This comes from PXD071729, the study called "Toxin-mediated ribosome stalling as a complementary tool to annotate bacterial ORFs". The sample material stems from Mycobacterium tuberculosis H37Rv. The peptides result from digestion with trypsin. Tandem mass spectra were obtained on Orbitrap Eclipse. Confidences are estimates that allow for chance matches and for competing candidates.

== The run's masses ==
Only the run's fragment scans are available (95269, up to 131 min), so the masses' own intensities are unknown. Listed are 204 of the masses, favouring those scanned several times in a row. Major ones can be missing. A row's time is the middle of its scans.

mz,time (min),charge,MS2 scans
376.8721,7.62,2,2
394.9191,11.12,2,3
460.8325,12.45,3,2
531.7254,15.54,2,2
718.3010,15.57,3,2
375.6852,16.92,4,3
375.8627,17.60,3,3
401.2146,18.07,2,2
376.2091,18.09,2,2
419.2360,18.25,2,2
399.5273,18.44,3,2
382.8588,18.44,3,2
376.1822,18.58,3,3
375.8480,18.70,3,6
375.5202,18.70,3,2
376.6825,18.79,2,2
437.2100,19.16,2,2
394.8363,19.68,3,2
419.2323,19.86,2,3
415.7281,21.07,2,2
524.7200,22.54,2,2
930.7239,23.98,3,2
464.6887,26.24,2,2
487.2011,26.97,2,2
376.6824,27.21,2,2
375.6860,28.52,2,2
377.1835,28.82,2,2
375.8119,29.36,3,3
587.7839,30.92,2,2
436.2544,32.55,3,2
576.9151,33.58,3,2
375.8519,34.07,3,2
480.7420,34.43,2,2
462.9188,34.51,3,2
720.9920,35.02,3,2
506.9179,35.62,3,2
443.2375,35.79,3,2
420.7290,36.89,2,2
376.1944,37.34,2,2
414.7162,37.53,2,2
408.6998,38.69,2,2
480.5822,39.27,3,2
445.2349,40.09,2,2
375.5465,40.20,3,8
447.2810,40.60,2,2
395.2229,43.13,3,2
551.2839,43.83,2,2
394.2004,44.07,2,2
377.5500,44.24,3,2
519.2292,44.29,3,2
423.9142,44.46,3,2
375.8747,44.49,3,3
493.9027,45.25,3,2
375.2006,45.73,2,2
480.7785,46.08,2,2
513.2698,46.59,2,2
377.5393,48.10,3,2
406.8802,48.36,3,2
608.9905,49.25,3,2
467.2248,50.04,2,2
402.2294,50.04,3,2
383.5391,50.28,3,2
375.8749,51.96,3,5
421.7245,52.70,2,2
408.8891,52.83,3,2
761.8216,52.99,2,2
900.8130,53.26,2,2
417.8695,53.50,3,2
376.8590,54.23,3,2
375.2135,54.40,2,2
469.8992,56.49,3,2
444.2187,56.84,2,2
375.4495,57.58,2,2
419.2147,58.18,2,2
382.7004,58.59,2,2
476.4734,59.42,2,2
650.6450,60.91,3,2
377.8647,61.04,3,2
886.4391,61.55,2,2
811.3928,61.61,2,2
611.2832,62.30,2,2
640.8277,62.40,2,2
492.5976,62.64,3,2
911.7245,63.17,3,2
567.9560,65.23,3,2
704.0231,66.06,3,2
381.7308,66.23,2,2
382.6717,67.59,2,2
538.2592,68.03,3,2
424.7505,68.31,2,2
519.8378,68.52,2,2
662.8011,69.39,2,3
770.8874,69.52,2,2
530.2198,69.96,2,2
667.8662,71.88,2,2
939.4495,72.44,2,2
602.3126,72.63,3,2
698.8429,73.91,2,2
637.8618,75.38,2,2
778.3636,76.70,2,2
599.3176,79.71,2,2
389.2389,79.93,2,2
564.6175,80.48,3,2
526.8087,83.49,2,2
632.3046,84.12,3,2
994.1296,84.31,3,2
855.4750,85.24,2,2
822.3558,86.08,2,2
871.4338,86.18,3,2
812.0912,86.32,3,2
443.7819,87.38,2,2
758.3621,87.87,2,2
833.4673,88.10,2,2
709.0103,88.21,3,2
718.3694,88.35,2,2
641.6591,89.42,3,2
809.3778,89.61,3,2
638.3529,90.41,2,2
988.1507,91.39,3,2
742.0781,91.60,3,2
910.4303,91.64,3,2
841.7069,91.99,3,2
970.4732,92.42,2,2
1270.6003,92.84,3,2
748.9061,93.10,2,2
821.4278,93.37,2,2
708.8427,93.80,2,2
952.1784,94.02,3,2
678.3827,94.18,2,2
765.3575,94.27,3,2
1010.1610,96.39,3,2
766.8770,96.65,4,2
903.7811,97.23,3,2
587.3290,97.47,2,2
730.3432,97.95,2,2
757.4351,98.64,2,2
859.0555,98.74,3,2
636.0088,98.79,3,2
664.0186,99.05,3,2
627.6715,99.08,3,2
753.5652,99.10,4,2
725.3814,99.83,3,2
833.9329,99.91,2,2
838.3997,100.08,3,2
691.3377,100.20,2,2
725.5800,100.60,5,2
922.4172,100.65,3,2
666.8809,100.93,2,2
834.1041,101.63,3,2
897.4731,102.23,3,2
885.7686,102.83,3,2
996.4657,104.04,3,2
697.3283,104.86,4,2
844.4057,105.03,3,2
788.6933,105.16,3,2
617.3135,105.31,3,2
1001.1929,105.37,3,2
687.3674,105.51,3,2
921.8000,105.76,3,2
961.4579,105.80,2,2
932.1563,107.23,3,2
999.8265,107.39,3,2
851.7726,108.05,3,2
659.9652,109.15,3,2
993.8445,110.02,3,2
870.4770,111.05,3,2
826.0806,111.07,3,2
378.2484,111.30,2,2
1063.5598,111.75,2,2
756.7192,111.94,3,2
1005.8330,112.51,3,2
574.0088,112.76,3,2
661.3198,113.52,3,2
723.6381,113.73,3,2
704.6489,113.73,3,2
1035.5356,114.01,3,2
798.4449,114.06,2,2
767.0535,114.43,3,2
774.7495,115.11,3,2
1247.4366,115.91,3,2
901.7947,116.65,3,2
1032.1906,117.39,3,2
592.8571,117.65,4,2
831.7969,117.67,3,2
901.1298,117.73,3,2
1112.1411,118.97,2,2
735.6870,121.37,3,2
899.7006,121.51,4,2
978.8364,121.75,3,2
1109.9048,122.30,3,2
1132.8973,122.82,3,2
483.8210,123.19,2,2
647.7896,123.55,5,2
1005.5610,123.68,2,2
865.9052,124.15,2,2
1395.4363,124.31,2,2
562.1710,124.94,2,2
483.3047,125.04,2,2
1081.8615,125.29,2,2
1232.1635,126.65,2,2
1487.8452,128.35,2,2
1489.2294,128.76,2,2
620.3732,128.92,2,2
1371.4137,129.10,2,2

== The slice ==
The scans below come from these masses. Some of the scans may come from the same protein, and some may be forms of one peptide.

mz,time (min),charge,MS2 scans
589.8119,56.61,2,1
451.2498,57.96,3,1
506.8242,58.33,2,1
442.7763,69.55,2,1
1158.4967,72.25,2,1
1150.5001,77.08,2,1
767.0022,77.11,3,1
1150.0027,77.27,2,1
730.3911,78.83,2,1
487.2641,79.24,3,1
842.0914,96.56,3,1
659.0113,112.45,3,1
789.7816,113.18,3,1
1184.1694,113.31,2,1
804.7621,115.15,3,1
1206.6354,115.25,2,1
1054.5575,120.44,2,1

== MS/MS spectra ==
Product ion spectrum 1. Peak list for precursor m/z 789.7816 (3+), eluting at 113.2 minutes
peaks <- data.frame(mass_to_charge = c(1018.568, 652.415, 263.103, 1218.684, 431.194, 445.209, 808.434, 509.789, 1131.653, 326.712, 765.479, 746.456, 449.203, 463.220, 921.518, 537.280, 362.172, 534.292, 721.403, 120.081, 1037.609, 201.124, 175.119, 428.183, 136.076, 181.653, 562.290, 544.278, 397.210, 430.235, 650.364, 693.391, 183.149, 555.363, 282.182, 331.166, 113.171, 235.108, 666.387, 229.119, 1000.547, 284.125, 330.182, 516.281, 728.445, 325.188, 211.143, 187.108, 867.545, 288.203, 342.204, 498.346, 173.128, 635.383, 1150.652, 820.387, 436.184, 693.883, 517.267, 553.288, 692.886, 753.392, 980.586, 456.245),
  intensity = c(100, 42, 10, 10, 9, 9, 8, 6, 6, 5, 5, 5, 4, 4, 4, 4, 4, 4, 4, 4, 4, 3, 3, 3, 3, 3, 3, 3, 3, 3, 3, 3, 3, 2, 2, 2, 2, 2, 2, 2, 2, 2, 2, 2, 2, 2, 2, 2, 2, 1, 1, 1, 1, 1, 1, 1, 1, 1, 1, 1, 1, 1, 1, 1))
Leading candidate: IDLGGPIVSTLTYGNTIPGPLIR, 0.99
Protein: Multicopper oxidase MmcO (mmcO, I6WZK7)
Peak annotations: y1 175.119; y2 288.203; y4 498.346; y5 555.363; y6 652.415; y6++ 326.712; y9 980.586; y10 1037.609; b2 229.119; b3 342.204; b5 456.245; b7 666.387; y6-NH3 635.383; a2 201.124; int. LGGP 325.188; int. TYGN 436.184; imm. Y 136.076
Probably co-isolated: FDVSLPLSAISGFAR, 2+, precursor 790.43. Ions: b2 263.103; b3 362.172; b4 449.203; y5 537.280; b5 562.290; y6 650.364; y7 721.403; y8 808.434; y9 921.518; y10 1018.568; y11 1131.653; y12 1218.684

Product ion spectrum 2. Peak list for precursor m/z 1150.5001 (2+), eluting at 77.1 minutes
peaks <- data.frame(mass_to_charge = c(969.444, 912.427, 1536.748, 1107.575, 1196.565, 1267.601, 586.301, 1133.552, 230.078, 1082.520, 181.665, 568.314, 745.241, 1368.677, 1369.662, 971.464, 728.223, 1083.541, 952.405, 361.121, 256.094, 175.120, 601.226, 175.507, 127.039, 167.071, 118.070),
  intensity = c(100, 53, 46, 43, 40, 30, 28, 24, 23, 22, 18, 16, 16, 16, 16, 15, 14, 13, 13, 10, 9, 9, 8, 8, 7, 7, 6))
Leading candidate: NDMDGTEPATANIGPGGDFTYR selected as M+1, 0.99
Protein: Multicopper oxidase MmcO (mmcO, I6WZK7)
Peak annotations: y1 175.120; y4 586.301; y8 912.427; y9 969.444; y10 1082.520; y11 1196.565; y12 1267.601; y13 1368.677; y15 1536.748; b2 230.078; b3 361.121; y9-NH3 952.405; b7-H2O 745.241; int. PATANI 568.314

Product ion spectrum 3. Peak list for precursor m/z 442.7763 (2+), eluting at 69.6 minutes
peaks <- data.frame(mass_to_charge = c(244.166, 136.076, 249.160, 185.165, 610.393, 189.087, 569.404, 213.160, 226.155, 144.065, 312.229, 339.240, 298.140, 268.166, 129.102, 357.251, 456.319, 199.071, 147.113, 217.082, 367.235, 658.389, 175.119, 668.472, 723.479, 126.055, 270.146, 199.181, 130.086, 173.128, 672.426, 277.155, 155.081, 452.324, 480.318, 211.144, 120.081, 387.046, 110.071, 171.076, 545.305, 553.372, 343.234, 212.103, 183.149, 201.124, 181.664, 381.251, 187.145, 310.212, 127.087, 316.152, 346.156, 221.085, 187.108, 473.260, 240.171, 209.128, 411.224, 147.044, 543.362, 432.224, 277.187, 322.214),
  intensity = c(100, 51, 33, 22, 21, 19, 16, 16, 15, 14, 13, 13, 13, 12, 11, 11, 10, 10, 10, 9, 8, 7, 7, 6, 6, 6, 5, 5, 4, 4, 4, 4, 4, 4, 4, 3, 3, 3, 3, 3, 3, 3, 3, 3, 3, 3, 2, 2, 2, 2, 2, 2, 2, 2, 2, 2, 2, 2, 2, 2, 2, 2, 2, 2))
Leading candidate: DTVIVLPK, 0.99
Protein: Multicopper oxidase MmcO (mmcO, I6WZK7)
Peak annotations: y1 147.113; y2 244.166; y3 357.251; y4 456.319; y5 569.404; y6 668.472; b2 217.082; b3 316.152; y1-H2O 129.102; y1-NH3 130.086; y2-H2O 226.155; y3-H2O 339.240; b2-H2O 199.071; b3-H2O 298.140; b4-H2O 411.224; a2 189.087; int. VLP 310.212; int. VIV 312.229
Probably co-isolated: YLGPLVPK, 2+, precursor 443.77. Ions: b2 277.155; y3 343.234; y5 553.372; y6 610.393; y7 723.479

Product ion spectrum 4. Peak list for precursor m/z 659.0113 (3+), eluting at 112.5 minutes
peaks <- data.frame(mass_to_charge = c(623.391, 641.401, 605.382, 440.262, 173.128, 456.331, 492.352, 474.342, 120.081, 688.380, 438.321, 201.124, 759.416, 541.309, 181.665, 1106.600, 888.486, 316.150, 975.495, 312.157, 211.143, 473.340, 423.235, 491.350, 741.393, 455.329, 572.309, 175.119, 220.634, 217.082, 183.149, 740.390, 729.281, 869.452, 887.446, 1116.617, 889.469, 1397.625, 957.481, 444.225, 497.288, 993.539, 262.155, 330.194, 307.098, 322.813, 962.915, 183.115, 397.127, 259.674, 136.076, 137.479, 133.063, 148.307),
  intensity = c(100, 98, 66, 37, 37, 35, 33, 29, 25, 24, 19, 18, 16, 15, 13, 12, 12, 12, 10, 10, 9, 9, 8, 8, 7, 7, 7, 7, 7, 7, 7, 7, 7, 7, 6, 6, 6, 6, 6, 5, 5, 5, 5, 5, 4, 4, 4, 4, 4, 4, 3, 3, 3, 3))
Leading candidate: TVDPDVLFLSEAFTPPAR, 0.99
Protein: Alpha-1,4-glucan:maltose-1-phosphate maltosyltransferase (glgE, P9WQ17)
Peak annotations: y1 175.119; y4 440.262; y4++ 220.634; y5 541.309; y6 688.380; y7 759.416; y9 975.495; b2 201.124; b3 316.150; b7 740.390; b8 887.446; y4-NH3 423.235; y5-H2O++ 262.155; y9-H2O 957.481; b2-H2O 183.115; b8-H2O 869.452; a2 173.128; int. VDP 312.157; int. PDVLF 572.309; imm. F 120.081

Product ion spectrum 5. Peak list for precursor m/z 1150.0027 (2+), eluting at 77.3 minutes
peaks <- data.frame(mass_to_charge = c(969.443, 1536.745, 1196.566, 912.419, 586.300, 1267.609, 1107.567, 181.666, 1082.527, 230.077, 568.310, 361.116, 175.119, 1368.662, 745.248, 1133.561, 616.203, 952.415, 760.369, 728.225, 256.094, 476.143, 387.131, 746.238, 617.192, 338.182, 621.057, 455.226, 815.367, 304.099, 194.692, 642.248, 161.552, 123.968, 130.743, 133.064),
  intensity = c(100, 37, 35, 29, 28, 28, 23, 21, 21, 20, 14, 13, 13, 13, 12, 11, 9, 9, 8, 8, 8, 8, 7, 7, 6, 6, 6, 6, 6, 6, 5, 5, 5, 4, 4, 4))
Leading candidate: NDMDGTEPATANIGPGGDFTYR, 0.99
Protein: Multicopper oxidase MmcO (mmcO, I6WZK7)
Peak annotations: y1 175.119; y2 338.182; y4 586.300; y7 815.367; y8 912.419; y9 969.443; y10 1082.527; y11 1196.566; y12 1267.609; y13 1368.662; y15 1536.745; b2 230.077; b3 361.116; b4 476.143; y9-NH3 952.415; y15-NH3++ 760.369; b6-H2O 616.203; b6-NH3 617.192; b7-H2O 745.248; b7-NH3 746.238; int. MDG 304.099; int. PATAN 455.226; int. PATANI 568.310

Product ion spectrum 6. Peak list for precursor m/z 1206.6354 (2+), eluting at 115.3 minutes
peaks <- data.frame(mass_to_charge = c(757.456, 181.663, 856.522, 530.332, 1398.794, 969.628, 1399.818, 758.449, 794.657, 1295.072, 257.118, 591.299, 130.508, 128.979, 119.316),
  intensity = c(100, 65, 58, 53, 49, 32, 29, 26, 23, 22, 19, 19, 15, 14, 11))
Leading candidate: LDAGQGETELSNDLLVGAVLLER, 0.60
Protein: Alpha-1,4-glucan:maltose-1-phosphate maltosyltransferase (glgE, P9WQ17), if the peptide is right
Peak annotations: y4 530.332; y7 757.456; y8 856.522; y9 969.628; y13 1398.794

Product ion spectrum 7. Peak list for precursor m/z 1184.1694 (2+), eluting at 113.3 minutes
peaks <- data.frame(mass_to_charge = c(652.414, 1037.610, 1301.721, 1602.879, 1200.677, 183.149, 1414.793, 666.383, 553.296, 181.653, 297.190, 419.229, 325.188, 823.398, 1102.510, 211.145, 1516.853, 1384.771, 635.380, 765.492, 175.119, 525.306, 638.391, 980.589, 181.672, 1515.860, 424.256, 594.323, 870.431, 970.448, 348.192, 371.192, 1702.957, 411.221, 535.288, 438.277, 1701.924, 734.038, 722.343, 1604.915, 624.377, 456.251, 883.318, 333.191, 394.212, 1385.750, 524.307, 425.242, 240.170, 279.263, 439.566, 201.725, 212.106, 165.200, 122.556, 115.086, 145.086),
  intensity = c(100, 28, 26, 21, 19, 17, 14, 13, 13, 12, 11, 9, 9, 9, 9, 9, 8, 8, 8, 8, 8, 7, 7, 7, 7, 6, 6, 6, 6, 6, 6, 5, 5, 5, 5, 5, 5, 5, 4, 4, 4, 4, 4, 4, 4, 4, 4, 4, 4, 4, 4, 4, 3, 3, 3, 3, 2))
Same neutral mass as scan 1, in a different charge state and at about the same time. Shared peaks include scan 1's b5, b7, y1, y6, y9 and y10.
Leading candidate: IDLGGPIVSTLTYGNTIPGPLIR, 0.99
Protein: Multicopper oxidase MmcO (mmcO, I6WZK7)
Peak annotations: y1 175.119; y6 652.414; y7 765.492; y9 980.589; y10 1037.610; y11 1200.677; y12 1301.721; y13 1414.793; y14 1515.860; y15 1602.879; y16 1701.924; b5 456.251; b6 553.296; b7 666.383; y6-NH3 635.380; b6-H2O 535.288; a6 525.306; a7 638.391; int. PI-CO 183.149; int. PI 211.145; int. LGGP 325.188; y14 isotope 1516.853

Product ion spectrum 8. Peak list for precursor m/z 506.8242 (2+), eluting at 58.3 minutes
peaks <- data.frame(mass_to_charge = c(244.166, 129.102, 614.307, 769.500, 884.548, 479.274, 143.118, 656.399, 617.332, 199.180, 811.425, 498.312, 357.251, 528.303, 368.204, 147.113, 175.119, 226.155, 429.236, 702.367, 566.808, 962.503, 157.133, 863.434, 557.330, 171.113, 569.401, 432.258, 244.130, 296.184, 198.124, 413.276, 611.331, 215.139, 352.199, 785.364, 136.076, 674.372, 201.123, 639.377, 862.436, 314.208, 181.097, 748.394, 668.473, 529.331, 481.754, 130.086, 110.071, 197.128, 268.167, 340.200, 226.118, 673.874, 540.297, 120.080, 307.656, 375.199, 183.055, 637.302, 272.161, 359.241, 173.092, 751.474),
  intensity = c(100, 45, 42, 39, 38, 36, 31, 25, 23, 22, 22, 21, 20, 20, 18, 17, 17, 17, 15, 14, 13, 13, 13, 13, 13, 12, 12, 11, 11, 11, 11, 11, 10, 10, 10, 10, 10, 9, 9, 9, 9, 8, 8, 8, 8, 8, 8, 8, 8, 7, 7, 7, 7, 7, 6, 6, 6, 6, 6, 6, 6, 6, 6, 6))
Relative to scan 3, the neutral mass is about 128.10 Da heavier. Shared peaks include that scan's y1, y2, y3, y5 and y6.
Leading candidate: KDTVIVLPK, 0.99
Protein: Multicopper oxidase MmcO (mmcO, I6WZK7)
Peak annotations: y1 147.113; y2 244.166; y3 357.251; y5 569.401; y6 668.473; y8 884.548; b2 244.130; b5 557.330; b6 656.399; y1-H2O 129.102; y1-NH3 130.086; y2-H2O 226.155; b2-H2O 226.118; b5-NH3 540.297; b6-NH3 639.377; b7-H2O 751.474; precursor-NH3++ 498.312; int. TVI 314.208; int. TVIV 413.276; int. DTVI 429.236

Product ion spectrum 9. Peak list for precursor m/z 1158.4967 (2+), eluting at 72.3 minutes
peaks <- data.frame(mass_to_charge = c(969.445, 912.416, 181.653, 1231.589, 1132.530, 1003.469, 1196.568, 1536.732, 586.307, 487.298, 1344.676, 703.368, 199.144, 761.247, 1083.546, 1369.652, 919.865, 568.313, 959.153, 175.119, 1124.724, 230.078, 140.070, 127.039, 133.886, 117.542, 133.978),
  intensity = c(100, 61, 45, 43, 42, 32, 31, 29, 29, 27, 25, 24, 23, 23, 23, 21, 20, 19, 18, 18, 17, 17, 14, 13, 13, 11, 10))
Leading candidate: NDM(ox)DGTEPATANIGPGGDFTYR selected as M+1, 0.90
Protein: Multicopper oxidase MmcO (mmcO, I6WZK7)
Peak annotations: y1 175.119; y4 586.307; y8 912.416; y9 969.445; y11 1196.568; y15 1536.732; b2 230.078; b7-H2O 761.247; int. PATANI 568.313

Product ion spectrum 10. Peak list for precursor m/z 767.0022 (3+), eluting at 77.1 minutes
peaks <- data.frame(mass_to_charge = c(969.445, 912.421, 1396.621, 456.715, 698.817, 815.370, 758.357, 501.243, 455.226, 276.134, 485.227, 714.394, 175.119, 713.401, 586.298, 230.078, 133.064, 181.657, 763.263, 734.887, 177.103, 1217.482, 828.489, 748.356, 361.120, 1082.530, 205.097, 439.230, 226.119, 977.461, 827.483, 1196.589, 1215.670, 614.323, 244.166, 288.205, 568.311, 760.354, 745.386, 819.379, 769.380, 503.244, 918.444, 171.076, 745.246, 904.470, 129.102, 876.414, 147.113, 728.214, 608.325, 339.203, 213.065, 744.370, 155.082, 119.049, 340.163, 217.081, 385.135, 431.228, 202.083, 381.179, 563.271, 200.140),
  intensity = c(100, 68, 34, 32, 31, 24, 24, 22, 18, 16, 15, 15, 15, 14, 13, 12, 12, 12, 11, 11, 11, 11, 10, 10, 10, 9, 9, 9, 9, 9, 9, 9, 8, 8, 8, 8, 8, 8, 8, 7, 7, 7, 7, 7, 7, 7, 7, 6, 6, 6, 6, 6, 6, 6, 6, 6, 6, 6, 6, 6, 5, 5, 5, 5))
The same neutral mass as scan 5, in a different charge state and at about the same time. Recurring here: that scan's b3, y1, y4, y7, y8, y9, y10 and y11.
Leading candidate: NDMDGTEPATANIGPGGDFTYR, 0.99
Protein: Multicopper oxidase MmcO (mmcO, I6WZK7)
Peak annotations: y1 175.119; y3 439.230; y4 586.298; y6 758.357; y7 815.370; y8 912.421; y8++ 456.715; y9 969.445; y9++ 485.227; y10 1082.530; y11 1196.589; b2 230.078; b3 361.120; b7 763.263; b12 1217.482; y15-NH3++ 760.354; b7-H2O 745.246; a2 202.083; int. GP 155.082; int. PATAN 455.226; int. PATANI 568.311

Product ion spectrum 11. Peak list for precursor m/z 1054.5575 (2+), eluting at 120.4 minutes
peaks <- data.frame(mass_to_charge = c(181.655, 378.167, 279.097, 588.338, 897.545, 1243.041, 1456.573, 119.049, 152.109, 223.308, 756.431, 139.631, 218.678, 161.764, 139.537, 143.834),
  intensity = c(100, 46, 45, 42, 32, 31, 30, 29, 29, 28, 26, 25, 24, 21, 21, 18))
Leading candidate: YDVMVTAAGGVFPLVALAEGK, 0.60
Protein: Multicopper oxidase MmcO (mmcO, I6WZK7), if the peptide is right
Peak annotations: y6 588.338; y9 897.545; b2 279.097; b3 378.167

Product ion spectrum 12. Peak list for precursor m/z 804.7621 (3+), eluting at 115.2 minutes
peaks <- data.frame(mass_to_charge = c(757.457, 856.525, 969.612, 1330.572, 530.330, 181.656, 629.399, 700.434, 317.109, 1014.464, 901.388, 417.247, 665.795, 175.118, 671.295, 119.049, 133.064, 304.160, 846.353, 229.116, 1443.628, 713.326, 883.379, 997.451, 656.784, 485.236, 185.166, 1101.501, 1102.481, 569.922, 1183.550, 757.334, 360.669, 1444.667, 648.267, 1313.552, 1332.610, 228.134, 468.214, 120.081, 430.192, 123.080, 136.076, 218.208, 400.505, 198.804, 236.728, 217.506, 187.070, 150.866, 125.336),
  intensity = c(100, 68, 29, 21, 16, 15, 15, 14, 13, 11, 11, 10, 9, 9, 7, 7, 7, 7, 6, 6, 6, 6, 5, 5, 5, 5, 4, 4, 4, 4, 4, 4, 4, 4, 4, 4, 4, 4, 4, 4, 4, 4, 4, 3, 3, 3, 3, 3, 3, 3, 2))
Leading candidate: LDAGQGETELSNDLLVGAVLLER, 0.99
Protein: Alpha-1,4-glucan:maltose-1-phosphate maltosyltransferase (glgE, P9WQ17)
Peak annotations: y1 175.118; y2 304.160; y3 417.247; y4 530.330; y5 629.399; y6 700.434; y7 757.457; y8 856.525; y9 969.612; b2 229.116; b5 485.236; b7 671.295; b9 901.388; b10 1014.464; b11 1101.501; b13 1330.572; b5-NH3 468.214; b9-H2O 883.379; b10-NH3 997.451; b13-NH3 1313.552; int. DA 187.070; int. VGA 228.134; int. SND 317.109; int. LSND 430.192

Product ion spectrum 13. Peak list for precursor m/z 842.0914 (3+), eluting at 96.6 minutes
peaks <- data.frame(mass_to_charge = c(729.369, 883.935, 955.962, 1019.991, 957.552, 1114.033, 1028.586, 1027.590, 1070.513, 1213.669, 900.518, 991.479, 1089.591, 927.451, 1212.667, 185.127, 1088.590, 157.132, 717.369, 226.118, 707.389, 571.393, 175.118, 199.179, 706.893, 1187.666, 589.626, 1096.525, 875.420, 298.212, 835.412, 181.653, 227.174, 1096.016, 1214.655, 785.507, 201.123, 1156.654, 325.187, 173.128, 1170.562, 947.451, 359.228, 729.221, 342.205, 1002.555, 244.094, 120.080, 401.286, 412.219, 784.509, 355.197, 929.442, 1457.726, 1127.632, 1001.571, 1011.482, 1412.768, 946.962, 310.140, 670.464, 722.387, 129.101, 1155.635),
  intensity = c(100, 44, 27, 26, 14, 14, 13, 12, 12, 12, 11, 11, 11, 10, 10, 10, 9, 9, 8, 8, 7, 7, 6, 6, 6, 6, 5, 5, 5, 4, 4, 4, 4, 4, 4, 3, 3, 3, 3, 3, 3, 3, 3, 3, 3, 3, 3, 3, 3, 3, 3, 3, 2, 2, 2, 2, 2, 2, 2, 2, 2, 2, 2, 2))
Leading candidate: ALLSTGAGSPPDPQFRPDELNWR, 0.99
Protein: Multicopper oxidase MmcO (mmcO, I6WZK7)
Peak annotations: y1 175.118; y5 717.369; y7 929.442; y11 1457.726; y11++ 729.369; y13++ 835.412; y14++ 883.935; y15++ 927.451; y16++ 955.962; y17++ 991.479; y18++ 1019.991; y19++ 1070.513; y20++ 1114.033; y21++ 1170.562; b2 185.127; b3 298.212; y14-NH3++ 875.420; y16-H2O++ 946.962; y16-NH3++ 947.451; y18-NH3++ 1011.482; a2 157.132; int. LS-CO 173.128; int. LS 201.123; int. PQ 226.118; int. PPD 310.140; imm. F 120.080
Probably co-isolated: LLDQGQAGDNVGLLLR, 2+, precursor 841.46. Ions: b2 227.174; b3 342.205; y3 401.286; y5 571.393; y6 670.464; y7 784.509; y10 1027.590; y12 1212.667

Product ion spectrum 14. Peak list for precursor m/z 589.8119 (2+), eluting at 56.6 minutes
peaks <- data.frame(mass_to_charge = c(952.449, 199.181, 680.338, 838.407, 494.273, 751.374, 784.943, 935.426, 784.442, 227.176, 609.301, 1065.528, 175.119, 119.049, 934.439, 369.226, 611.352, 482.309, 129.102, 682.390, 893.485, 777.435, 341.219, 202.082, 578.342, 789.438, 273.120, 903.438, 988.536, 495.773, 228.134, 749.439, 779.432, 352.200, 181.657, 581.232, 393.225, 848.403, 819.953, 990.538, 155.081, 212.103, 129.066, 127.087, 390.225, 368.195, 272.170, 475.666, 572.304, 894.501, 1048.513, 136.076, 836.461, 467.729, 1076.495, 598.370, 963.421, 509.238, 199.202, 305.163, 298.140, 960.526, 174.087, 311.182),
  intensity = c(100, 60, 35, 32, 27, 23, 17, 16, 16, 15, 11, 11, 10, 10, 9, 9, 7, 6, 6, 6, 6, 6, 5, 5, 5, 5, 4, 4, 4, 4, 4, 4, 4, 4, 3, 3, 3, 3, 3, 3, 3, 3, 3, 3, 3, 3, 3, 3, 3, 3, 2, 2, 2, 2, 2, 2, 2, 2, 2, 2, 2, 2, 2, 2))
Leading candidate: IINSAADTAFR, 0.99
Protein: Multicopper oxidase MmcO (mmcO, I6WZK7)
Peak annotations: y1 175.119; y3 393.225; y4 494.273; y5 609.301; y6 680.338; y7 751.374; y8 838.407; y9 952.449; y10 1065.528; b2 227.176; b3 341.219; y2-NH3 305.163; y9-H2O 934.439; y9-NH3 935.426; y10-NH3 1048.513; a2 199.181; int. NS-CO 174.087; int. NS 202.082; int. IN 228.134; int. NSA 273.120
Probably co-isolated: GAAPGRPVAPGGPAELPPR, 3+, precursor 589.66. Ions: b2 129.066; y2 272.170; y3 369.226; y4 482.309; y5 611.352; y6 682.390; b9 777.435; y8 836.461; y9 893.485; b12 988.536; y10 990.538

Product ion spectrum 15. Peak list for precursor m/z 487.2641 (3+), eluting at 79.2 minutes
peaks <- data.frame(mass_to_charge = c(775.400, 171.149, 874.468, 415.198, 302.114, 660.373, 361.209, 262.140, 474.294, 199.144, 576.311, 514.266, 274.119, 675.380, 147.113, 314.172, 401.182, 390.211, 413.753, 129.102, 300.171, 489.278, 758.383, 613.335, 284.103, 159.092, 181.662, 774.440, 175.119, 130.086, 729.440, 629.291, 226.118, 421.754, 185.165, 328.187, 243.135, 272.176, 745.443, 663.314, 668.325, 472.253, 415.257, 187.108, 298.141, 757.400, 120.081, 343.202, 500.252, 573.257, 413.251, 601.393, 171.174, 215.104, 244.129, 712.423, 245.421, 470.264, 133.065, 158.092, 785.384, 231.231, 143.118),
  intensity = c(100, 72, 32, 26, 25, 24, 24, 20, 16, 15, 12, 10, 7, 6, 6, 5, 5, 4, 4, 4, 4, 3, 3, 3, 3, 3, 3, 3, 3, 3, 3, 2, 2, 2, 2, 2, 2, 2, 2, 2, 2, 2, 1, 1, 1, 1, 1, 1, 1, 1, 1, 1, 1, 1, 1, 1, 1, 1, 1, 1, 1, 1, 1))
Leading candidate: ATVGDEIVVSVTNR, 0.90
Protein: Multicopper oxidase MmcO (mmcO, I6WZK7)
Peak annotations: y1 175.119; y3 390.211; y4 489.278; y5 576.311; y6 675.380; y7 774.440; b6 573.257; y1-NH3 158.092; y4-NH3 472.253; b7-H2O 668.325
Probably co-isolated: VVDWLVDK, 2+, precursor 487.27. Ions: y1 147.113; b2 199.144; y2 262.140; b3 314.172; y3 361.209; y4 474.294; b4 500.252; b5 613.335; y5 660.373; y6 775.400; y7 874.468

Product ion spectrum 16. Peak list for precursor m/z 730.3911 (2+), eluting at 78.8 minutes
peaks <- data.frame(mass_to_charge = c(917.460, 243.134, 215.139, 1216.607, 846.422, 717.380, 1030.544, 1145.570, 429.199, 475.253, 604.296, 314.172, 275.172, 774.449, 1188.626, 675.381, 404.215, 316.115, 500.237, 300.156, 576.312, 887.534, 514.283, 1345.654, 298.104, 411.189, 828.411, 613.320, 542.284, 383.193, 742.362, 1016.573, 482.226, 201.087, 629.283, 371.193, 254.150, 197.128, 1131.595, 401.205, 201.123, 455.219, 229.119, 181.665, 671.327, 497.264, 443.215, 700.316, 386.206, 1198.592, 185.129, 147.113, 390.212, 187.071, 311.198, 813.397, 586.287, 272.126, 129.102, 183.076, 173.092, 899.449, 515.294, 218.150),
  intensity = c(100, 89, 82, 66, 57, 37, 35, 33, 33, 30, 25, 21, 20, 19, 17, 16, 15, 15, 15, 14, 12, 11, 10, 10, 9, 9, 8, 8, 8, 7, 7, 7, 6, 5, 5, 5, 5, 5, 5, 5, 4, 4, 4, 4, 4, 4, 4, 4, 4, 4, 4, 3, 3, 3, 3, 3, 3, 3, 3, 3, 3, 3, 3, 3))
Same neutral mass as scan 15, in a different charge state and at about the same time. The peaks in common include scan 15's y3, y5, y6 and y7.
Leading candidate: ATVGDEIVVSVTNR, 0.90
Protein: Multicopper oxidase MmcO (mmcO, I6WZK7)
Peak annotations: y3 390.212; y5 576.312; y6 675.381; y7 774.449; y8 887.534; y9 1016.573; y10 1131.595; y11 1188.626; b2 173.092; b3-H2O 254.150
Probably co-isolated: LEADLAELEAEGAK, 2+, precursor 729.87. Ions: y1 147.113; y2 218.150; b2 243.134; y3 275.172; b3 314.172; y4 404.215; b4 429.199; y5 475.253; b5 542.284; y6 604.296; b6 613.320; y7 717.380; b7 742.362; y8 846.422; y9 917.460; y10 1030.544; y11 1145.570; y12 1216.607; y13 1345.654

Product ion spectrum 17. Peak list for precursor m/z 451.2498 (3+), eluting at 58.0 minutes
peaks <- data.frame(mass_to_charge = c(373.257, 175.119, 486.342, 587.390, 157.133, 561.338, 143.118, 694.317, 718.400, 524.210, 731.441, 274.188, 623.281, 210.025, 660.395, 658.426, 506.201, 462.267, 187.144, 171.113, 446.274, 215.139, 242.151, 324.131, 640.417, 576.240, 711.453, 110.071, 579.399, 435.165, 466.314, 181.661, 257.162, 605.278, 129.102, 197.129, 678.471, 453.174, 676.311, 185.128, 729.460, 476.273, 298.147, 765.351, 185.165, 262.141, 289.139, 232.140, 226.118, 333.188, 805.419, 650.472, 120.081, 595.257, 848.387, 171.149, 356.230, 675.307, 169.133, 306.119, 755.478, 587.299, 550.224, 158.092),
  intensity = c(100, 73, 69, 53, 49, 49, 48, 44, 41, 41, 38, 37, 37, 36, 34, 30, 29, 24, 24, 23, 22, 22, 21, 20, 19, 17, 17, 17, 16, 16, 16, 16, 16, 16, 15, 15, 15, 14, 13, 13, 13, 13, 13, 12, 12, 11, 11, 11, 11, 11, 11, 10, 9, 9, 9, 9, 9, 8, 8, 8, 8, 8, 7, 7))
Leading candidate: EGHEAVAATLVVR, 0.99
Protein: Alpha-1,4-glucan:maltose-1-phosphate maltosyltransferase (glgE, P9WQ17)
Peak annotations: y1 175.119; y2 274.188; y3 373.257; y4 486.342; y5 587.390; y6 658.426; y7 729.460; b3 324.131; b4 453.174; b5 524.210; b6 623.281; b7 694.317; b8 765.351; y1-NH3 158.092; y2-NH3 257.162; y3-NH3 356.230; y6-H2O 640.417; y7-H2O 711.453; b3-H2O 306.119; b4-H2O 435.165; b5-H2O 506.201; b7-H2O 676.311; b9-H2O 848.387; int. AV-CO 143.118; int. AV 171.113; int. TL-CO 187.144; int. TL-H2O 197.129; int. TL 215.139; int. AVA 242.151; imm. H 110.071

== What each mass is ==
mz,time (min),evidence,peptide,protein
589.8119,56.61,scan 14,IINSAADTAFR,mmcO
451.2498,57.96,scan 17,EGHEAVAATLVVR,glgE
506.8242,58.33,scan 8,KDTVIVLPK,mmcO
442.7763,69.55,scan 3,DTVIVLPK,mmcO
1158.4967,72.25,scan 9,NDM(ox)DGTEPATANIGPGGDFTYR selected as M+1,mmcO
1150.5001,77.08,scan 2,NDMDGTEPATANIGPGGDFTYR selected as M+1,mmcO
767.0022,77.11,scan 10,NDMDGTEPATANIGPGGDFTYR,mmcO
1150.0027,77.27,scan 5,NDMDGTEPATANIGPGGDFTYR,mmcO
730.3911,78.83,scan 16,ATVGDEIVVSVTNR,mmcO
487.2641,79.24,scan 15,ATVGDEIVVSVTNR,mmcO
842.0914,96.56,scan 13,ALLSTGAGSPPDPQFRPDELNWR,mmcO
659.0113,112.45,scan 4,TVDPDVLFLSEAFTPPAR,glgE
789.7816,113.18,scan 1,IDLGGPIVSTLTYGNTIPGPLIR,mmcO
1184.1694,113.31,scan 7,IDLGGPIVSTLTYGNTIPGPLIR,mmcO
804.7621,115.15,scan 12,LDAGQGETELSNDLLVGAVLLER,glgE
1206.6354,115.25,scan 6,LDAGQGETELSNDLLVGAVLLER (uncertain),"glgE, if the peptide is right"
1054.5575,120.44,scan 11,YDVMVTAAGGVFPLVALAEGK (uncertain),"mmcO, if the peptide is right"

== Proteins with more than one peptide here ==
- Scans 1, 2, 3, 5, 7, 8, 9, 10, 13, 14, 15 and 16: 7 peptides of Multicopper oxidase MmcO (mmcO, I6WZK7). These scans cover residues 76-112, 128-149, 275-285, 345-367 and 459-467 of its 504 residues. Scan 11 may belong here too.
- Scans 4, 12 and 17: 3 peptides of Alpha-1,4-glucan:maltose-1-phosphate maltosyltransferase (glgE, P9WQ17). These scans cover residues 51-63, 141-163 and 437-454 of its 701 residues. Scan 6 may belong here too.